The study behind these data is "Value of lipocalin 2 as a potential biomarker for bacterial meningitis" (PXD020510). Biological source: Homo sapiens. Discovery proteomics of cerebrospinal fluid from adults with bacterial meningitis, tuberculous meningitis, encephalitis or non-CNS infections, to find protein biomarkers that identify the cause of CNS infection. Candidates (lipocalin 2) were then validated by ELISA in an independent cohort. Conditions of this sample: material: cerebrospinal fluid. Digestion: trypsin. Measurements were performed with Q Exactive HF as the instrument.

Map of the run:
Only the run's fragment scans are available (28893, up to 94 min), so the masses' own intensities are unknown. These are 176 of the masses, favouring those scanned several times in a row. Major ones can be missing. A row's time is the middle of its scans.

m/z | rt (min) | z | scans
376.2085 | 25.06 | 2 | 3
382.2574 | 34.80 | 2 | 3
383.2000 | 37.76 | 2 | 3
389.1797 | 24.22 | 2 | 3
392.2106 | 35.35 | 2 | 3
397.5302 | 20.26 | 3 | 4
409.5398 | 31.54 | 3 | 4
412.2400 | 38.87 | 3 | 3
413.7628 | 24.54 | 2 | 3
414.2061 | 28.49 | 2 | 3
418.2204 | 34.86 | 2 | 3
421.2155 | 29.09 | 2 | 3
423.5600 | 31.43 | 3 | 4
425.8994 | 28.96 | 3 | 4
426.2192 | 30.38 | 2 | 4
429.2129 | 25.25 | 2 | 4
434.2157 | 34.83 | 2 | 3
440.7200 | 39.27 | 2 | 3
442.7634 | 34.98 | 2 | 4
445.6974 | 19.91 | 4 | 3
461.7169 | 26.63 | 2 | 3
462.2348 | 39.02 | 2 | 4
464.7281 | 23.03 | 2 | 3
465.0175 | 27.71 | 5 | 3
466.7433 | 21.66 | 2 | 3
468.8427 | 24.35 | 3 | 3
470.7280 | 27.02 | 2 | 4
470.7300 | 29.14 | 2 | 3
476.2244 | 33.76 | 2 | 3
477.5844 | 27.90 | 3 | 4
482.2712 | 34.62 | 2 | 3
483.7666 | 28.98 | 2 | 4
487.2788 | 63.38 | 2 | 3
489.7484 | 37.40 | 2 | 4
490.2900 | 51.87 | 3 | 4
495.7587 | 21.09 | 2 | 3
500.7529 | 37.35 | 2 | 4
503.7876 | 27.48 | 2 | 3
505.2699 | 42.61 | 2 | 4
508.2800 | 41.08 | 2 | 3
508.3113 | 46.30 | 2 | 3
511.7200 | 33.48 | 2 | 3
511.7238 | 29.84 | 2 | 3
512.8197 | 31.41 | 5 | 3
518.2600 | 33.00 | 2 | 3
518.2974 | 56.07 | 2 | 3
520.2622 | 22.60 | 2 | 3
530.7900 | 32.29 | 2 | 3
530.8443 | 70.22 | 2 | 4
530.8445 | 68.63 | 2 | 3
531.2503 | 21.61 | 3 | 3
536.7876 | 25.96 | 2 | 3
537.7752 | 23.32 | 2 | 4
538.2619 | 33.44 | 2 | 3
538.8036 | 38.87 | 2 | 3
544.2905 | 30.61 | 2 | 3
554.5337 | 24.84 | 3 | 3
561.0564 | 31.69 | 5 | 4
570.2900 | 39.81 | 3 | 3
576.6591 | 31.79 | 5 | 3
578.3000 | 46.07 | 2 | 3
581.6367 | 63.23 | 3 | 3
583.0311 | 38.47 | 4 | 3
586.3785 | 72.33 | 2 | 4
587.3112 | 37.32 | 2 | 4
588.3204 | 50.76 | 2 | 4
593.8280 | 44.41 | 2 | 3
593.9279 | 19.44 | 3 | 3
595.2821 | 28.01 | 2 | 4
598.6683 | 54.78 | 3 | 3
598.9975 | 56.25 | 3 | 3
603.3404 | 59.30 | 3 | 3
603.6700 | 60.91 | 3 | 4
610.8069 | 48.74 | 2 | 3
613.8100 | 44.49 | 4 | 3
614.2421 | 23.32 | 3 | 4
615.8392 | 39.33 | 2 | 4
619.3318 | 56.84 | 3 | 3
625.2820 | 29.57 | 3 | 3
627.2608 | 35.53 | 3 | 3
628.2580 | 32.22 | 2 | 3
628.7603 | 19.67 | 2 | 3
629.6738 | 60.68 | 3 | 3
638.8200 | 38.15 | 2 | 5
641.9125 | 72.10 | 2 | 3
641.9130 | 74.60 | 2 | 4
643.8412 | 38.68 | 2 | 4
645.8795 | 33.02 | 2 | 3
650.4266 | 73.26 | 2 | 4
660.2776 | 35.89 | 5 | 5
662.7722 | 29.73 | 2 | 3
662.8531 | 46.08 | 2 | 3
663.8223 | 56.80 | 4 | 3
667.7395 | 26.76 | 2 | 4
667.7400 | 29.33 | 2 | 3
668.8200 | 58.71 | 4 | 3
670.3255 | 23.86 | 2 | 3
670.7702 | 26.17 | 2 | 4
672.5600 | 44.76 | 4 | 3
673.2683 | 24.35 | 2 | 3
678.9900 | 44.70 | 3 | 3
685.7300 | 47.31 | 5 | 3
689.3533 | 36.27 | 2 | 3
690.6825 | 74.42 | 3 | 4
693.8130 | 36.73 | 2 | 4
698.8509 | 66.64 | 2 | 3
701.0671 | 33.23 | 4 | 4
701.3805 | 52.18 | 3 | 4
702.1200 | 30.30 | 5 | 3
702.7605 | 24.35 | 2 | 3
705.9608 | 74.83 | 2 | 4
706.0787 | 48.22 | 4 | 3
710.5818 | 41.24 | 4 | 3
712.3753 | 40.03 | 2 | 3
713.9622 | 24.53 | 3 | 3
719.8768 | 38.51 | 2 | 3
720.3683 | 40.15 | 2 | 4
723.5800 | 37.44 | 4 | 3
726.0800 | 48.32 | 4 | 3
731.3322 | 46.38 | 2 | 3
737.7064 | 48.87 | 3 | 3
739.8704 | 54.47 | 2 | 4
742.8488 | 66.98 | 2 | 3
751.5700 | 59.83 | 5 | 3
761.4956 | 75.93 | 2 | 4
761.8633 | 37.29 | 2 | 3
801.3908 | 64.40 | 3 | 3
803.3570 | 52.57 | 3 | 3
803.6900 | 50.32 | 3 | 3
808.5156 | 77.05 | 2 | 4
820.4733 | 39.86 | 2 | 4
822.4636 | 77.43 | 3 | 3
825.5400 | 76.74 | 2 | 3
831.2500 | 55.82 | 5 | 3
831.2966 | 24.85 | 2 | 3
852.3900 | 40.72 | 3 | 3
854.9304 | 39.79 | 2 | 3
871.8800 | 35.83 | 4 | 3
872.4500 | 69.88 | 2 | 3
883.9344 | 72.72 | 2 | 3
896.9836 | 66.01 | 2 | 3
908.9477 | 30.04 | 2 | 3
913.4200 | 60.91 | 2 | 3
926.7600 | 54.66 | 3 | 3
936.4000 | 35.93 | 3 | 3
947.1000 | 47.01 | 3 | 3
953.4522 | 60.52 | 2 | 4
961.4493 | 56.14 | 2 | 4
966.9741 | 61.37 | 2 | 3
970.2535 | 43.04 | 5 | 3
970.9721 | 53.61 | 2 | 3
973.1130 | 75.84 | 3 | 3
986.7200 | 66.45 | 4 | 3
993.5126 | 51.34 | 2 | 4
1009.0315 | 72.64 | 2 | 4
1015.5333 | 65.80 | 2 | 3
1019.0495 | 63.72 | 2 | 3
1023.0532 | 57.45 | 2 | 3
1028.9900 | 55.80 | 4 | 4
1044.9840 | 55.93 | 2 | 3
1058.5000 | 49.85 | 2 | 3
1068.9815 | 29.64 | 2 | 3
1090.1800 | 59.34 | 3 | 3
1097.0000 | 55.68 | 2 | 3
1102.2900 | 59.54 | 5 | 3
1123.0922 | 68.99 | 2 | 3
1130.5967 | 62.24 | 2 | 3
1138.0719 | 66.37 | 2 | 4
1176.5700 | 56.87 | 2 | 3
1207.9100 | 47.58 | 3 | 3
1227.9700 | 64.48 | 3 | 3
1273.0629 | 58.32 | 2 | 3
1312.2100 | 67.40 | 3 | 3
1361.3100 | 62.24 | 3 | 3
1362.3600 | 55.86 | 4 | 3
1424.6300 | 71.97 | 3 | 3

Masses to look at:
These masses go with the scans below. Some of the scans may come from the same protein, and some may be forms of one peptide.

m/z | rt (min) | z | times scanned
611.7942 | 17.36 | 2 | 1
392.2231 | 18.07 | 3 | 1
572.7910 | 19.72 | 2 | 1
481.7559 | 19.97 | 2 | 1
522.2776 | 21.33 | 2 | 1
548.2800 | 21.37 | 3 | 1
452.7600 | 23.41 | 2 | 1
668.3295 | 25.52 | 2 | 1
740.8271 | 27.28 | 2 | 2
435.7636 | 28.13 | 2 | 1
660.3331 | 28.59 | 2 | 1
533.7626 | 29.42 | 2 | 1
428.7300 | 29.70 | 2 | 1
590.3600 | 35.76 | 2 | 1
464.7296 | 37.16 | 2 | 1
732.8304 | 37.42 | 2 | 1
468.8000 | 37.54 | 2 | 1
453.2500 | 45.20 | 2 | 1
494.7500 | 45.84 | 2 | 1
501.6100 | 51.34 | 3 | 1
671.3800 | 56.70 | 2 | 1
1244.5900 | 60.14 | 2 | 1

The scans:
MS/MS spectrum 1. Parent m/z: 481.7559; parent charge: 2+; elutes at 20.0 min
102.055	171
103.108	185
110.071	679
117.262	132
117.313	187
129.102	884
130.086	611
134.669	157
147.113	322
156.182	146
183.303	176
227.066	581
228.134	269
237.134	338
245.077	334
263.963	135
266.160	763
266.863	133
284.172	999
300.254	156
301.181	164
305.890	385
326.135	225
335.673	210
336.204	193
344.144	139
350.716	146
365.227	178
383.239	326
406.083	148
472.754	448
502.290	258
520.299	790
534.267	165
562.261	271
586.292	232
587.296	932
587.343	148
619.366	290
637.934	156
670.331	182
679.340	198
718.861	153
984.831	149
Top candidate: EDVVHVHK 99%
Protein: Peptidyl-glycine alpha-amidating monooxygenase (PAM, P19021)
Labelled peaks: 284.172 is y2; 129.102 is y1-H2O; 520.299 is y4; 266.160 is y2-H2O; 110.071 is immonium H; 130.086 is y1-NH3; 227.066 is b2-H2O; 472.754 is prec-H2O++; 237.134 is internal VH; 245.077 is b2; 383.239 is y3; 147.113 is y1; 619.366 is y5; 562.261 is b5-H2O; 502.290 is y4-H2O; 326.135 is b3-H2O; 679.340 is b6; 336.204 is internal VVH; 365.227 is y3-H2O; 102.055 is a1; 344.144 is b3

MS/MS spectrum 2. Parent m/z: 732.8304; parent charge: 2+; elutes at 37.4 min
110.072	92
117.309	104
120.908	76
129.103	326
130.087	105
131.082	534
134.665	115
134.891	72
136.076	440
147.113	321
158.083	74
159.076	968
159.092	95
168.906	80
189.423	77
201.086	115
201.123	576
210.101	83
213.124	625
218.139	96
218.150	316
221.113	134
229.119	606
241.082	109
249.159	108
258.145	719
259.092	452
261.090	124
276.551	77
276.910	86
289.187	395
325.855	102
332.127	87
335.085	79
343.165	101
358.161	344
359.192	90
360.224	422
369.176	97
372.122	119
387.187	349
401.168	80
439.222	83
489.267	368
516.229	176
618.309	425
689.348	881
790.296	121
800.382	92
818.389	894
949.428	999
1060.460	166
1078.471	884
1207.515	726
Top candidate: SAVEEMEAEEAAAK 99%
Protein: Dickkopf-related protein 3 (DKK3, Q9UBP4)
Labelled peaks: 949.428 is y9; 159.076 is b2; 818.389 is y8; 1078.471 is y10; 689.348 is y7; 1207.515 is y11; 258.145 is b3; 229.119 is internal VE; 201.123 is y2-NH3; 131.082 is a2; 259.092 is internal EE; 618.309 is y6; 360.224 is y4; 289.187 is y3; 489.267 is y5; 387.187 is b4; 358.161 is internal VEE; 129.103 is y1-H2O; 147.113 is y1; 218.150 is y2; 516.229 is b5; 1060.460 is y10-H2O; 261.090 is internal EM; 201.086 is internal EA; 241.082 is internal EE-H2O; 130.087 is y1-NH3; 369.176 is b4-H2O; 800.382 is y8-H2O; 359.192 is a4; 332.127 is internal MEA; 401.168 is internal AEEA

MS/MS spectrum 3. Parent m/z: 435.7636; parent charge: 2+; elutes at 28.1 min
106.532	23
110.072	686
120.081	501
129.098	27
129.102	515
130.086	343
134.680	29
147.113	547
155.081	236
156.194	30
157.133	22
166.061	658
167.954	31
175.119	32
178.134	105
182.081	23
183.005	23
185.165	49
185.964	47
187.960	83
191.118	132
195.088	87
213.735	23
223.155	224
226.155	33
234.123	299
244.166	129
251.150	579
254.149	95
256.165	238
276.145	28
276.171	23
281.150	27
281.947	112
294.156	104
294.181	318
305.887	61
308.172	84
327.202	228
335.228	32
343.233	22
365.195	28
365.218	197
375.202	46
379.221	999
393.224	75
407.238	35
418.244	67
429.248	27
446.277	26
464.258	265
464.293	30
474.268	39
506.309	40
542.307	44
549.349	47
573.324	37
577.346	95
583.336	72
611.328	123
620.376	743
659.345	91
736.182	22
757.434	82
Top candidate: IHGVVAFK 99%
Protein: Neurexin-1 (NRXN1, Q9ULB1)
Labelled peaks: 379.221 is y7++; 620.376 is y6; 110.072 is immonium H; 251.150 is b2; 147.113 is y1; 129.102 is y1-H2O; 120.081 is immonium F; 130.086 is y1-NH3; 294.181 is y2; 256.165 is internal GVV; 327.202 is internal GVVA; 223.155 is a2; 365.218 is y3; 294.156 is internal HGV; 577.346 is b6; 195.088 is internal HG; 308.172 is b3; 757.434 is y7; 393.224 is internal HGVV; 549.349 is a6; 506.309 is b5; 407.238 is b4; 446.277 is y4-H2O; 276.171 is y2-H2O

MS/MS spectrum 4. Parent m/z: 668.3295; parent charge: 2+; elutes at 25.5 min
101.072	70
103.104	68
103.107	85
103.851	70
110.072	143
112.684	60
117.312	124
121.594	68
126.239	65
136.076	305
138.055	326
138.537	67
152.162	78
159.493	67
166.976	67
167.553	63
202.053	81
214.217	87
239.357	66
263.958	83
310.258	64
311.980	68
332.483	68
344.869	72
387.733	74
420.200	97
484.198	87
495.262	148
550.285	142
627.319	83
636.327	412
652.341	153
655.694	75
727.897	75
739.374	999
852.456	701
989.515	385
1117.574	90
Top candidate: AM[Oxidation]QHISYLNSR 99%
Protein: Calsyntenin-1 (CLSTN1, O94985)
Labelled peaks: 739.374 is y6; 852.456 is y7; 636.327 is prec-CH4SO++; 989.515 is y8; 136.076 is immonium Y; 652.341 is y5; 495.262 is y8++; 110.072 is immonium H; 550.285 is y9-H2O++; 420.200 is b4-CH4SO; 1117.574 is y9; 484.198 is b4; 101.072 is immonium Q

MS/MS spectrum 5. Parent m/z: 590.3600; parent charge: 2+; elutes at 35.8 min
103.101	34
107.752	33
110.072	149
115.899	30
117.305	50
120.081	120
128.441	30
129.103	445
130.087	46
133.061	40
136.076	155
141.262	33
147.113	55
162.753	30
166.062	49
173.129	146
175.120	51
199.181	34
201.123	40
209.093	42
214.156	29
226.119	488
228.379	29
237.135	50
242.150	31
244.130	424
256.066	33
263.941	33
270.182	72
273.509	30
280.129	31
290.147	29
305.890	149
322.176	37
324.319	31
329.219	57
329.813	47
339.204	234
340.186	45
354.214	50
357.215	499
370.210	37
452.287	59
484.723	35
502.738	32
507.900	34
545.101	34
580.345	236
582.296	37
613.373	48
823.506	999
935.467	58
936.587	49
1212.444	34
Top candidate: DKIPLLQQPK 90%
Protein: Peptidyl-glycine alpha-amidating monooxygenase (PAM, P19021)
Labelled peaks: 823.506 is y7; 357.215 is b3; 226.119 is b2-H2O; 129.103 is y1-H2O; 244.130 is b2; 580.345 is internal PLLQQ; 339.204 is b3-H2O; 452.287 is internal PLLQ; 329.219 is a3; 147.113 is y1; 354.214 is y3-H2O; 936.587 is y8; 613.373 is y5; 130.087 is y1-NH3; 340.186 is b3-NH3; 370.210 is internal LQQ; 242.150 is internal LQ; 214.156 is internal LQ-CO

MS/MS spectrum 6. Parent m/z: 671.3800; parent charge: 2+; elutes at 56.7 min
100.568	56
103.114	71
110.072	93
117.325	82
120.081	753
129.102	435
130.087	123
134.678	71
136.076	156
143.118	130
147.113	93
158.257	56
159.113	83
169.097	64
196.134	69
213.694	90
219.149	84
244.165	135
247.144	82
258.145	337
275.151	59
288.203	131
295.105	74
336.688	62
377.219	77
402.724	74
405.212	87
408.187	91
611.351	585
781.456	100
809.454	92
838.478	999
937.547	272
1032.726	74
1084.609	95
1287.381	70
Top candidate: SGLFVGGLPPELR 99%
Protein: Neurexin-1 (NRXN1, Q9ULB1)
Labelled peaks: 838.478 is y8; 120.081 is immonium F; 611.351 is y5; 258.145 is b3; 937.547 is y9; 288.203 is y2; 781.456 is y7; 1084.609 is y10; 405.212 is b4; 219.149 is internal FV-CO; 247.144 is internal FV; 377.219 is a4

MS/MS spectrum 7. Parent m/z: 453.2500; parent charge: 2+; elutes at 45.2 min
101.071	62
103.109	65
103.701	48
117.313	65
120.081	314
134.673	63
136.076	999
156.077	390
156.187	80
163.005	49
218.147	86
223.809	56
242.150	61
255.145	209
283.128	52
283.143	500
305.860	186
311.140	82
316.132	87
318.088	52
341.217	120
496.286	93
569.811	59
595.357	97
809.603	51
Top candidate: YFVLQVH 95%
Protein: Peptidyl-glycine alpha-amidating monooxygenase (PAM, P19021)
Labelled peaks: 136.076 is immonium Y; 283.143 is a2; 156.077 is y1; 120.081 is immonium F; 255.145 is y2; 341.217 is internal VLQ; 595.357 is y5; 496.286 is y4; 311.140 is b2; 101.071 is immonium Q; 242.150 is internal LQ

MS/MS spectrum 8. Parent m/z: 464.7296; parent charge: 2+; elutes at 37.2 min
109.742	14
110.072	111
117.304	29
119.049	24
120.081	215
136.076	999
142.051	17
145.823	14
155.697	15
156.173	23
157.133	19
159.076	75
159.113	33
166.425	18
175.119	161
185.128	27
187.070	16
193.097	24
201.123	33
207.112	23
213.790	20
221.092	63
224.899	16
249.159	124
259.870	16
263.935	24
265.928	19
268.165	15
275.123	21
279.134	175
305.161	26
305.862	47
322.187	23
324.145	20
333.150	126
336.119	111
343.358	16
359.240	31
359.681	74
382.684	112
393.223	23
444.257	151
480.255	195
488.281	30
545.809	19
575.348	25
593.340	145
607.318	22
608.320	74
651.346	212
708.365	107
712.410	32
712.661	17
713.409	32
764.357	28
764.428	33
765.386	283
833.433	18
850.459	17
Top candidate: YGDISAFR 99%
Protein: Peptidyl-glycine alpha-amidating monooxygenase (PAM, P19021)
Labelled peaks: 136.076 is immonium Y; 765.386 is y7; 120.081 is immonium F; 480.255 is y4; 175.119 is y1; 593.340 is y5; 336.119 is b3; 708.365 is y6; 159.076 is internal SA; 221.092 is b2; 201.123 is internal IS; 305.161 is y2-NH3; 193.097 is a2; 393.223 is y3; 322.187 is y2

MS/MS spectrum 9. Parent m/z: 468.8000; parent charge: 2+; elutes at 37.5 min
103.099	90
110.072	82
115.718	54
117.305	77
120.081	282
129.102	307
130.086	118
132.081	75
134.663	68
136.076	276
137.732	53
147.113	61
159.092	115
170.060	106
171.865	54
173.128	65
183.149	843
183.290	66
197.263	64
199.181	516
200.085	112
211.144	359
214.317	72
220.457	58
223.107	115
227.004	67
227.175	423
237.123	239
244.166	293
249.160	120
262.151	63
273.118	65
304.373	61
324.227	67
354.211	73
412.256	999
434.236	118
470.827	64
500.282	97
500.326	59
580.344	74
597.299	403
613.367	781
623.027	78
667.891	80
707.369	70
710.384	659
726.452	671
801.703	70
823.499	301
Relative to scan 5, the neutral mass is about 243.12 Da lighter. Shared peaks include that scan's y1, y5 and y7.
Top candidate: IPLLQQPK 99%
Protein: Peptidyl-glycine alpha-amidating monooxygenase (PAM, P19021)
Labelled peaks: 412.256 is y7++; 183.149 is a2; 613.367 is y5; 726.452 is y6; 199.181 is internal LL-CO; 227.175 is internal LL; 211.144 is b2; 129.102 is y1-H2O; 823.499 is y7; 244.166 is y2; 130.086 is y1-NH3; 500.282 is y4; 580.344 is internal PLLQQ; 354.211 is y3-H2O; 324.227 is b3; 147.113 is y1

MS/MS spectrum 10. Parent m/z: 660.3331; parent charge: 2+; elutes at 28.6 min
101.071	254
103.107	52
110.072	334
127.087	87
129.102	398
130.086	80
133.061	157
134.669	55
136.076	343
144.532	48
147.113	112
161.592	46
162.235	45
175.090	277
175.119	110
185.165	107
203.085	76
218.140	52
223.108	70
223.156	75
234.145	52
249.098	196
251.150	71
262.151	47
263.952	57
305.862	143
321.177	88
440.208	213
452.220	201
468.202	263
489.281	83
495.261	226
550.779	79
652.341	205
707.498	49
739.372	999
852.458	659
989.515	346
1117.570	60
Relative to scan 4, the neutral mass is about 15.99 Da lighter. Recurring here: scan 4's y5, y6, y7, y8, y8++ and y9. Moved by the same mass: scan 4's b4 to 468.202.
Top candidate: AMQHISYLNSR 99%
Protein: Calsyntenin-1 (CLSTN1, O94985)
Labelled peaks: 739.372 is y6; 852.458 is y7; 989.515 is y8; 136.076 is immonium Y; 110.072 is immonium H; 175.090 is a2; 468.202 is b4; 101.071 is immonium Q; 495.261 is y8++; 440.208 is a4; 652.341 is y5; 175.119 is y1; 489.281 is y4; 550.779 is y9-NH3++; 203.085 is b2; 223.156 is internal HI-CO; 251.150 is internal HI; 1117.570 is y9; 262.151 is y2

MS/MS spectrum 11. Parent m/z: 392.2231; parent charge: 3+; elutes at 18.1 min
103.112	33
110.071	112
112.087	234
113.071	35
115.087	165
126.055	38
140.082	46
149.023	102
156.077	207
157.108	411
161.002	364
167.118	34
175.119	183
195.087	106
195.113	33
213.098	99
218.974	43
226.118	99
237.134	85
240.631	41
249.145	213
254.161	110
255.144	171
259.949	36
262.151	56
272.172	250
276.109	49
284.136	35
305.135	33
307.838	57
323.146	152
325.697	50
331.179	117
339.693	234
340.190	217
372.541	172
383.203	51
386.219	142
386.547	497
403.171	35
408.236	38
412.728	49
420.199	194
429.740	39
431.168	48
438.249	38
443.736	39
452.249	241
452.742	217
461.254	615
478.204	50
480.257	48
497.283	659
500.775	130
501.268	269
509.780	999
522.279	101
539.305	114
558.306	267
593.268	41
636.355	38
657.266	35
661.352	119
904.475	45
Top candidate: RPPGGGRPQPR 99%
Protein: Neural proliferation differentiation and control protein 1 (NPDC1, Q9NQX5)
Labelled peaks: 509.780 is y10++; 497.283 is y4; 461.254 is y9++; 386.547 is prec-NH3+++; 157.108 is y1-H2O; 501.268 is y10-NH3++; 272.172 is y2; 452.249 is b9++; 339.693 is b7++; 112.087 is immonium R-NH3; 340.190 is y10+++; 452.742 is y9-NH3++; 249.145 is y4++; 175.119 is y1; 255.144 is y2-NH3; 386.219 is prec-H2O+++; 500.775 is b10++; 661.352 is b7-NH3; 331.179 is b7-NH3++; 254.161 is b2; 522.279 is b6; 226.118 is internal PQ; 237.134 is b2-NH3; 307.838 is y9+++; 383.203 is y3-NH3; 412.728 is y8++; 480.257 is y4-NH3; 904.475 is y9-NH3; 240.631 is y4-NH3++; 443.736 is b9-NH3++; 408.236 is b4; 636.355 is y5-NH3; 167.118 is internal PP-CO; 195.113 is internal PP

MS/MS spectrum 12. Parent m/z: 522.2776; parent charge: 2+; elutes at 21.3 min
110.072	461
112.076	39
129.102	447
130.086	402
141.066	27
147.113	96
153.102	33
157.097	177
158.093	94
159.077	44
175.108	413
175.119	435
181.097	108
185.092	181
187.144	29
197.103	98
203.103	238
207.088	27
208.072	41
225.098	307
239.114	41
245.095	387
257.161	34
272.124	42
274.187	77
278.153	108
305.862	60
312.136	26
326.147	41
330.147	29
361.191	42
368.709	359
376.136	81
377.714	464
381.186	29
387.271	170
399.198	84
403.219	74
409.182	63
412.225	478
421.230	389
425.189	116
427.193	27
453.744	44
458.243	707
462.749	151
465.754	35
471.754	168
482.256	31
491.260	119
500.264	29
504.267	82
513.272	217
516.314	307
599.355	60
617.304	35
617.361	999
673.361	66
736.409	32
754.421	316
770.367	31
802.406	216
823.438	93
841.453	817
Top candidate: TTSHTELVR 99%
Protein: Seizure 6-like protein (SEZ6L, Q9BYH1)
Labelled peaks: 617.361 is y5; 841.453 is y7; 412.225 is y7-H2O++; 377.714 is y6++; 110.072 is immonium H; 175.119 is y1; 175.108 is a2; 421.230 is y7++; 368.709 is y6-H2O++; 754.421 is y6; 225.098 is internal SH; 516.314 is y4; 203.103 is b2; 513.272 is prec-H2O++; 185.092 is b2-H2O; 387.271 is y3; 471.754 is y8++; 462.749 is y8-H2O++; 197.103 is internal SH-CO; 158.093 is y1-NH3; 823.438 is y7-H2O; 399.198 is a4; 274.187 is y2; 409.182 is b4-H2O; 599.355 is y5-H2O; 272.124 is b3-H2O; 239.114 is internal HT; 326.147 is internal TSH; 257.161 is y2-NH3; 736.409 is y6-H2O; 770.367 is b7; 427.193 is b4; 207.088 is internal SH-H2O

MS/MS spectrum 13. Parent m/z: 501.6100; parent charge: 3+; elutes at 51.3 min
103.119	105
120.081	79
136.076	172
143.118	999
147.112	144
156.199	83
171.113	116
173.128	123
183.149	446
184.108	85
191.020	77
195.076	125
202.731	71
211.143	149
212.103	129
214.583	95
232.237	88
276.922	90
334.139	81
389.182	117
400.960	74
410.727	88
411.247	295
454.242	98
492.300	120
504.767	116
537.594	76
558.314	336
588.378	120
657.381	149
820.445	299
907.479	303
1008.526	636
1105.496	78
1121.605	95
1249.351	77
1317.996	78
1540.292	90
Top candidate: GLNPLTSYVFHVR 99%
Protein: Ephrin type-A receptor 4 (EPHA4, P54764)
Labelled peaks: 143.118 is a2; 1008.526 is y8; 183.149 is internal PL-CO; 558.314 is y4; 907.479 is y7; 820.445 is y6; 411.247 is y3; 136.076 is immonium Y; 657.381 is y5; 211.143 is internal PL; 212.103 is internal NP; 504.767 is y8++; 171.113 is b2; 454.242 is y7++; 1121.605 is y9; 410.727 is y6++; 184.108 is internal NP-CO; 120.081 is immonium F

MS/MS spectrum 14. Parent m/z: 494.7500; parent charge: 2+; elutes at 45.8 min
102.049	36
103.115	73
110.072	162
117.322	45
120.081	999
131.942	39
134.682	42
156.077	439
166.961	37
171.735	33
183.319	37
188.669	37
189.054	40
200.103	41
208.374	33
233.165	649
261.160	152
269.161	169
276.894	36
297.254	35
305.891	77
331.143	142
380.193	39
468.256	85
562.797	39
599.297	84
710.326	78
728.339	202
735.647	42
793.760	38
Top candidate: FLEMAQLH 99%
Protein: Beta-Ala-His dipeptidase (CNDP1, Q96KN2)
Labelled peaks: 120.081 is immonium F; 233.165 is a2; 156.077 is y1; 728.339 is y6; 269.161 is y2; 110.072 is immonium H; 261.160 is b2; 331.143 is internal MAQ; 468.256 is y4; 599.297 is y5; 710.326 is y6-H2O; 200.103 is internal AQ; 380.193 is y3-NH3

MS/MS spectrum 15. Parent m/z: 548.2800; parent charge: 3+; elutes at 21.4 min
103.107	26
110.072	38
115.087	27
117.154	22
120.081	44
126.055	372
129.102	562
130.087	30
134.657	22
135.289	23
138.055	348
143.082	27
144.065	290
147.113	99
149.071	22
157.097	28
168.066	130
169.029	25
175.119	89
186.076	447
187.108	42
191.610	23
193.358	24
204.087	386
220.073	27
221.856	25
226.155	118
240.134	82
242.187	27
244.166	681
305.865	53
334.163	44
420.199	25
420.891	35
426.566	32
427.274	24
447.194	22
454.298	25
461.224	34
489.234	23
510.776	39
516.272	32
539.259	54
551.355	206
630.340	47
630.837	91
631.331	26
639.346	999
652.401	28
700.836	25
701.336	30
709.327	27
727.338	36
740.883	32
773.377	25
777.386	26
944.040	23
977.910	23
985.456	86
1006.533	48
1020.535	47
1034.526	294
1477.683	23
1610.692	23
Top candidate: KESGHSTPPLPK with O-linked sugar of composition HexNAc1Hex1 (+365.132 Da) (unlocalised) 90%
Protein: Neural proliferation differentiation and control protein 1 (NPDC1, Q9NQX5)
Labelled peaks: 639.346 is Y0++; 244.166 is y2; 129.102 is y1-H2O; 186.076 is HexNAc-H2O oxonium; 204.087 is HexNAc oxonium; 138.055 is HexNAc fragment oxonium; 1034.526 is b10; 144.065 is HexNAc fragment oxonium; 551.355 is y5; 168.066 is HexNAc-2H2O oxonium; 226.155 is y2-H2O; 147.113 is y1; 240.134 is b2-H2O; 539.259 is b5; 1006.533 is a10; 510.776 is y10++; 110.072 is immonium H; 727.338 is b7; 461.224 is b9++; 426.566 is Y0+++; 740.883 is Y1++; 130.087 is y1-NH3; 652.401 is y6; 709.327 is b7-H2O; 454.298 is y4

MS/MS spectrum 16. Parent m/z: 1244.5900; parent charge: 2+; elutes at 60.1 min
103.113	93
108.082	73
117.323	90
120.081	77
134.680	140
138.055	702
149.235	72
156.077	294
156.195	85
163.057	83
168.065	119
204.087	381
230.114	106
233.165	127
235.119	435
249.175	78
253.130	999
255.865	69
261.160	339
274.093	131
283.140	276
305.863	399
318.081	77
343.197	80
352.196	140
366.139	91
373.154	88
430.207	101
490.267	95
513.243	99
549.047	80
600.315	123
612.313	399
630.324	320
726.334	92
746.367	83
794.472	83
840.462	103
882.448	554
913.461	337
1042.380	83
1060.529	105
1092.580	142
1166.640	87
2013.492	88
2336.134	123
Top candidate: FITQWGEESSGSSPLPGQFTVPH 90%
Protein: Peptidyl-glycine alpha-amidating monooxygenase (PAM, P19021)
Labelled peaks: 253.130 is y2; 882.448 is y8; 235.119 is y2-H2O; 261.160 is b2; 630.324 is internal PGQFTV; 156.077 is y1; 283.140 is internal PGQ; 1092.580 is y10; 352.196 is y3; 233.165 is a2; 600.315 is y5; 430.207 is internal PGQF; 490.267 is b4; 343.197 is internal ITQ; 120.081 is immonium F

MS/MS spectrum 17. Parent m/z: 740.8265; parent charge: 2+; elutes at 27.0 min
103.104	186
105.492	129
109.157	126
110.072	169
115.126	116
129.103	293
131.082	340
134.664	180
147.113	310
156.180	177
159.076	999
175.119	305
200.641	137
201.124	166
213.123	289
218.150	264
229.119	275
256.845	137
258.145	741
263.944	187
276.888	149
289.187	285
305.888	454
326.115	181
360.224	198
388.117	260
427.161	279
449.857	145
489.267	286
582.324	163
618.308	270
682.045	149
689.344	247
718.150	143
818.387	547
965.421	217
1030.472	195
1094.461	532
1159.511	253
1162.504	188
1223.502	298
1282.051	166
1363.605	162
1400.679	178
Relative to scan 2, this peptide measures about 15.99 Da heavier. Shared peaks include scan 2's y1, y2, y3, y4, y5, y6, y7 and y8. Shifted by that mass: scan 2's y9 to 965.421, y10 to 1094.461, y11 to 1223.502.
Top candidate: SAVEEM[Oxidation]EAEEAAAK 99%
Protein: Dickkopf-related protein 3 (DKK3, Q9UBP4)
Labelled peaks: 159.076 is b2; 258.145 is b3; 818.387 is y8; 1094.461 is y10; 131.082 is a2; 147.113 is y1; 1223.502 is y11; 129.103 is y1-H2O; 489.267 is y5; 289.187 is y3; 229.119 is internal VE; 618.308 is y6; 218.150 is y2; 1159.511 is y11-CH4SO; 689.344 is y7; 965.421 is y9; 360.224 is y4; 1030.472 is y10-CH4SO; 201.124 is y2-NH3

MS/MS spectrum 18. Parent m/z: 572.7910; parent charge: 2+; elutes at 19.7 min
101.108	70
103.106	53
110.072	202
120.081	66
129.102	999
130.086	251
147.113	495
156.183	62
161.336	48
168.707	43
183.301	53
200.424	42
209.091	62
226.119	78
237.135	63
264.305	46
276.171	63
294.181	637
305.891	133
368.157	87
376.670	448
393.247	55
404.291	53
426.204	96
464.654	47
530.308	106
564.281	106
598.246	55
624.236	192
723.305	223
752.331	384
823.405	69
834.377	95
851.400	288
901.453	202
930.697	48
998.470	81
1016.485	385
Top candidate: KDNEQHVFK 99%
Protein: Complement factor B (CFB, P00751)
Labelled peaks: 129.102 is y1-H2O; 294.181 is y2; 147.113 is y1; 376.670 is b6++; 1016.485 is y8; 752.331 is b6; 851.400 is b7; 130.086 is y1-NH3; 110.072 is immonium H; 901.453 is y7; 530.308 is y4; 564.281 is prec-NH3++; 426.204 is b7++; 834.377 is b7-NH3; 368.157 is b6-NH3++; 998.470 is b8; 226.119 is b2-H2O; 101.108 is a1; 823.405 is a7; 120.081 is immonium F; 237.135 is internal HV; 276.171 is y2-H2O; 598.246 is b5-NH3; 393.247 is y3

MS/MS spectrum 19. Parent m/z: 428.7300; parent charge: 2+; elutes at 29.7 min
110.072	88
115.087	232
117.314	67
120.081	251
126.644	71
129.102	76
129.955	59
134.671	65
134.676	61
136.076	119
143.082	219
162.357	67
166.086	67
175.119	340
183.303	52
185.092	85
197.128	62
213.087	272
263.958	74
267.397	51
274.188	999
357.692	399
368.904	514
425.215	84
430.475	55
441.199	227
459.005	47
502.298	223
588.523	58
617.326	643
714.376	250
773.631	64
Top candidate: AAPDLDVR 99%
Protein: Oxytocin-neurophysin 1 (OXT, P01178)
Labelled peaks: 274.188 is y2; 617.326 is y5; 357.692 is y6++; 175.119 is y1; 213.087 is internal PD; 714.376 is y6; 115.087 is a2; 441.199 is internal PDLD; 502.298 is y4; 143.082 is b2; 185.092 is internal PD-CO

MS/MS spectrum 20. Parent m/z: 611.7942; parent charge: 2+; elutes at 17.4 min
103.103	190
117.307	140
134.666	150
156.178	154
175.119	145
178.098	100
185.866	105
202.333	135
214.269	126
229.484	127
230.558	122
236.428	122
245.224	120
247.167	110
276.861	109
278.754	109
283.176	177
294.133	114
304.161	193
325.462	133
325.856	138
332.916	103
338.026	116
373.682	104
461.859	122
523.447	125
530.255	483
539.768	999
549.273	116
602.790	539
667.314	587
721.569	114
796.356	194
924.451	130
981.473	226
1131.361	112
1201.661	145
Top candidate: GSPGKEHPEER 99%
Protein: Seizure 6-like protein (SEZ6L, Q9BYH1)
Labelled peaks: 539.768 is y9++; 667.314 is y5; 602.790 is prec-H2O++; 530.255 is y4; 981.473 is y8; 796.356 is y6; 304.161 is y2; 283.176 is internal PGK; 175.119 is y1; 924.451 is y7; 549.273 is internal PGKEH

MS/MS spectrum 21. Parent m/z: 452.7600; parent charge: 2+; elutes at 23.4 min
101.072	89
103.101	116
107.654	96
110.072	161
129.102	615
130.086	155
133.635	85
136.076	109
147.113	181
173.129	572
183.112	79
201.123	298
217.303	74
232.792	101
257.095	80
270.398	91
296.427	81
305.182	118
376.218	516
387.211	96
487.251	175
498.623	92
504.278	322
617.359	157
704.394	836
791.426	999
Top candidate: LSSLQAGTK 99%
Protein: Transcobalamin-2 (TCN2, P20062)
Labelled peaks: 791.426 is y8; 704.394 is y7; 129.102 is y1-H2O; 173.129 is a2; 376.218 is y4; 504.278 is y5; 201.123 is b2; 147.113 is y1; 487.251 is y5-NH3; 617.359 is y6; 130.086 is y1-NH3; 305.182 is y3; 387.211 is y8-H2O++; 101.072 is immonium Q; 183.112 is b2-H2O

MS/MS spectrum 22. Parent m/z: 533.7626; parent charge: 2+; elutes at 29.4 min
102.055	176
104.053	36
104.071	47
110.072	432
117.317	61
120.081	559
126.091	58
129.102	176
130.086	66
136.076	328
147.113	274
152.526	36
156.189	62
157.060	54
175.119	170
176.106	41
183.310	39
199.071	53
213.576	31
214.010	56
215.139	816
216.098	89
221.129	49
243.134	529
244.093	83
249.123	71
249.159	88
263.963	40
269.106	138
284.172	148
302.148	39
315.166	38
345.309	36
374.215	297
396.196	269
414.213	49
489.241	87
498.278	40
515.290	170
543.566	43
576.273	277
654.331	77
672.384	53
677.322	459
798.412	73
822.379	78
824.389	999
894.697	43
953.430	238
Top candidate: IEFTSDQAR 99%
Protein: Seizure 6-like protein (SEZ6L, Q9BYH1)
Labelled peaks: 824.389 is y7; 215.139 is a2; 120.081 is immonium F; 243.134 is b2; 677.322 is y6; 374.215 is y3; 576.273 is y5; 953.430 is y8; 102.055 is immonium E; 175.119 is y1; 216.098 is internal DQ-CO; 489.241 is y4; 244.093 is internal DQ; 249.123 is internal FT; 221.129 is internal FT-CO

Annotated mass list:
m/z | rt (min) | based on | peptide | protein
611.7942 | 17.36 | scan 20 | GSPGKEHPEER | SEZ6L
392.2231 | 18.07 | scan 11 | RPPGGGRPQPR | NPDC1
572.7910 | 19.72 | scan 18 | KDNEQHVFK | CFB
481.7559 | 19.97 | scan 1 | EDVVHVHK | PAM
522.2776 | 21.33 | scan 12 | TTSHTELVR | SEZ6L
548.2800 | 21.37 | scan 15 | KESGHSTPPLPK + O-linked sugar of composition HexNAc1Hex1 (+365.132 Da) (site open) | NPDC1
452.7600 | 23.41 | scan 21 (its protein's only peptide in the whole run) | LSSLQAGTK | TCN2 (rests on one peptide)
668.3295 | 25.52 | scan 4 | AM[Oxidation]QHISYLNSR | CLSTN1
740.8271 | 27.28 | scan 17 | SAVEEM[Oxidation]EAEEAAAK | DKK3
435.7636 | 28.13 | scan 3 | IHGVVAFK | NRXN1
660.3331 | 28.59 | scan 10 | AMQHISYLNSR | CLSTN1
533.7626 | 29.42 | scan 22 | IEFTSDQAR | SEZ6L
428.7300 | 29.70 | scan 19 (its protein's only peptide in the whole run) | AAPDLDVR | OXT (rests on one peptide)
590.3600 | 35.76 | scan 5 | DKIPLLQQPK | PAM
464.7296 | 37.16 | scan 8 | YGDISAFR | PAM
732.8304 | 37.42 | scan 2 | SAVEEMEAEEAAAK | DKK3
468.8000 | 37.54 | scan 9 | IPLLQQPK | PAM
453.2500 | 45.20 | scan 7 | YFVLQVH | PAM
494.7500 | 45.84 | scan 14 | FLEMAQLH | CNDP1
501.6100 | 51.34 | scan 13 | GLNPLTSYVFHVR | EPHA4
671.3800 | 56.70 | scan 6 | SGLFVGGLPPELR | NRXN1
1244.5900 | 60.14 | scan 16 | FITQWGEESSGSSPLPGQFTVPH | PAM

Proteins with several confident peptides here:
- Scans 1, 5, 7, 8, 9 and 16: 6 peptides of Peptidyl-glycine alpha-amidating monooxygenase (PAM, P19021). These scans cover residues 161-175, 369-378, 402-409 and 665-687 of its 973 residues.
- Scans 3 and 6: 2 peptides of Neurexin-1 (NRXN1, Q9ULB1). These scans cover residues 151-163 and 465-472 of its 1477 residues.
- Scans 11 and 15: 2 peptides of Neural proliferation differentiation and control protein 1 (NPDC1, Q9NQX5). These scans cover residues 84-94 and 109-120 of its 325 residues.
- Scans 12, 20 and 22: 3 peptides of Seizure 6-like protein (SEZ6L, Q9BYH1). These scans cover residues 55-65, 542-550 and 757-765 of its 1024 residues.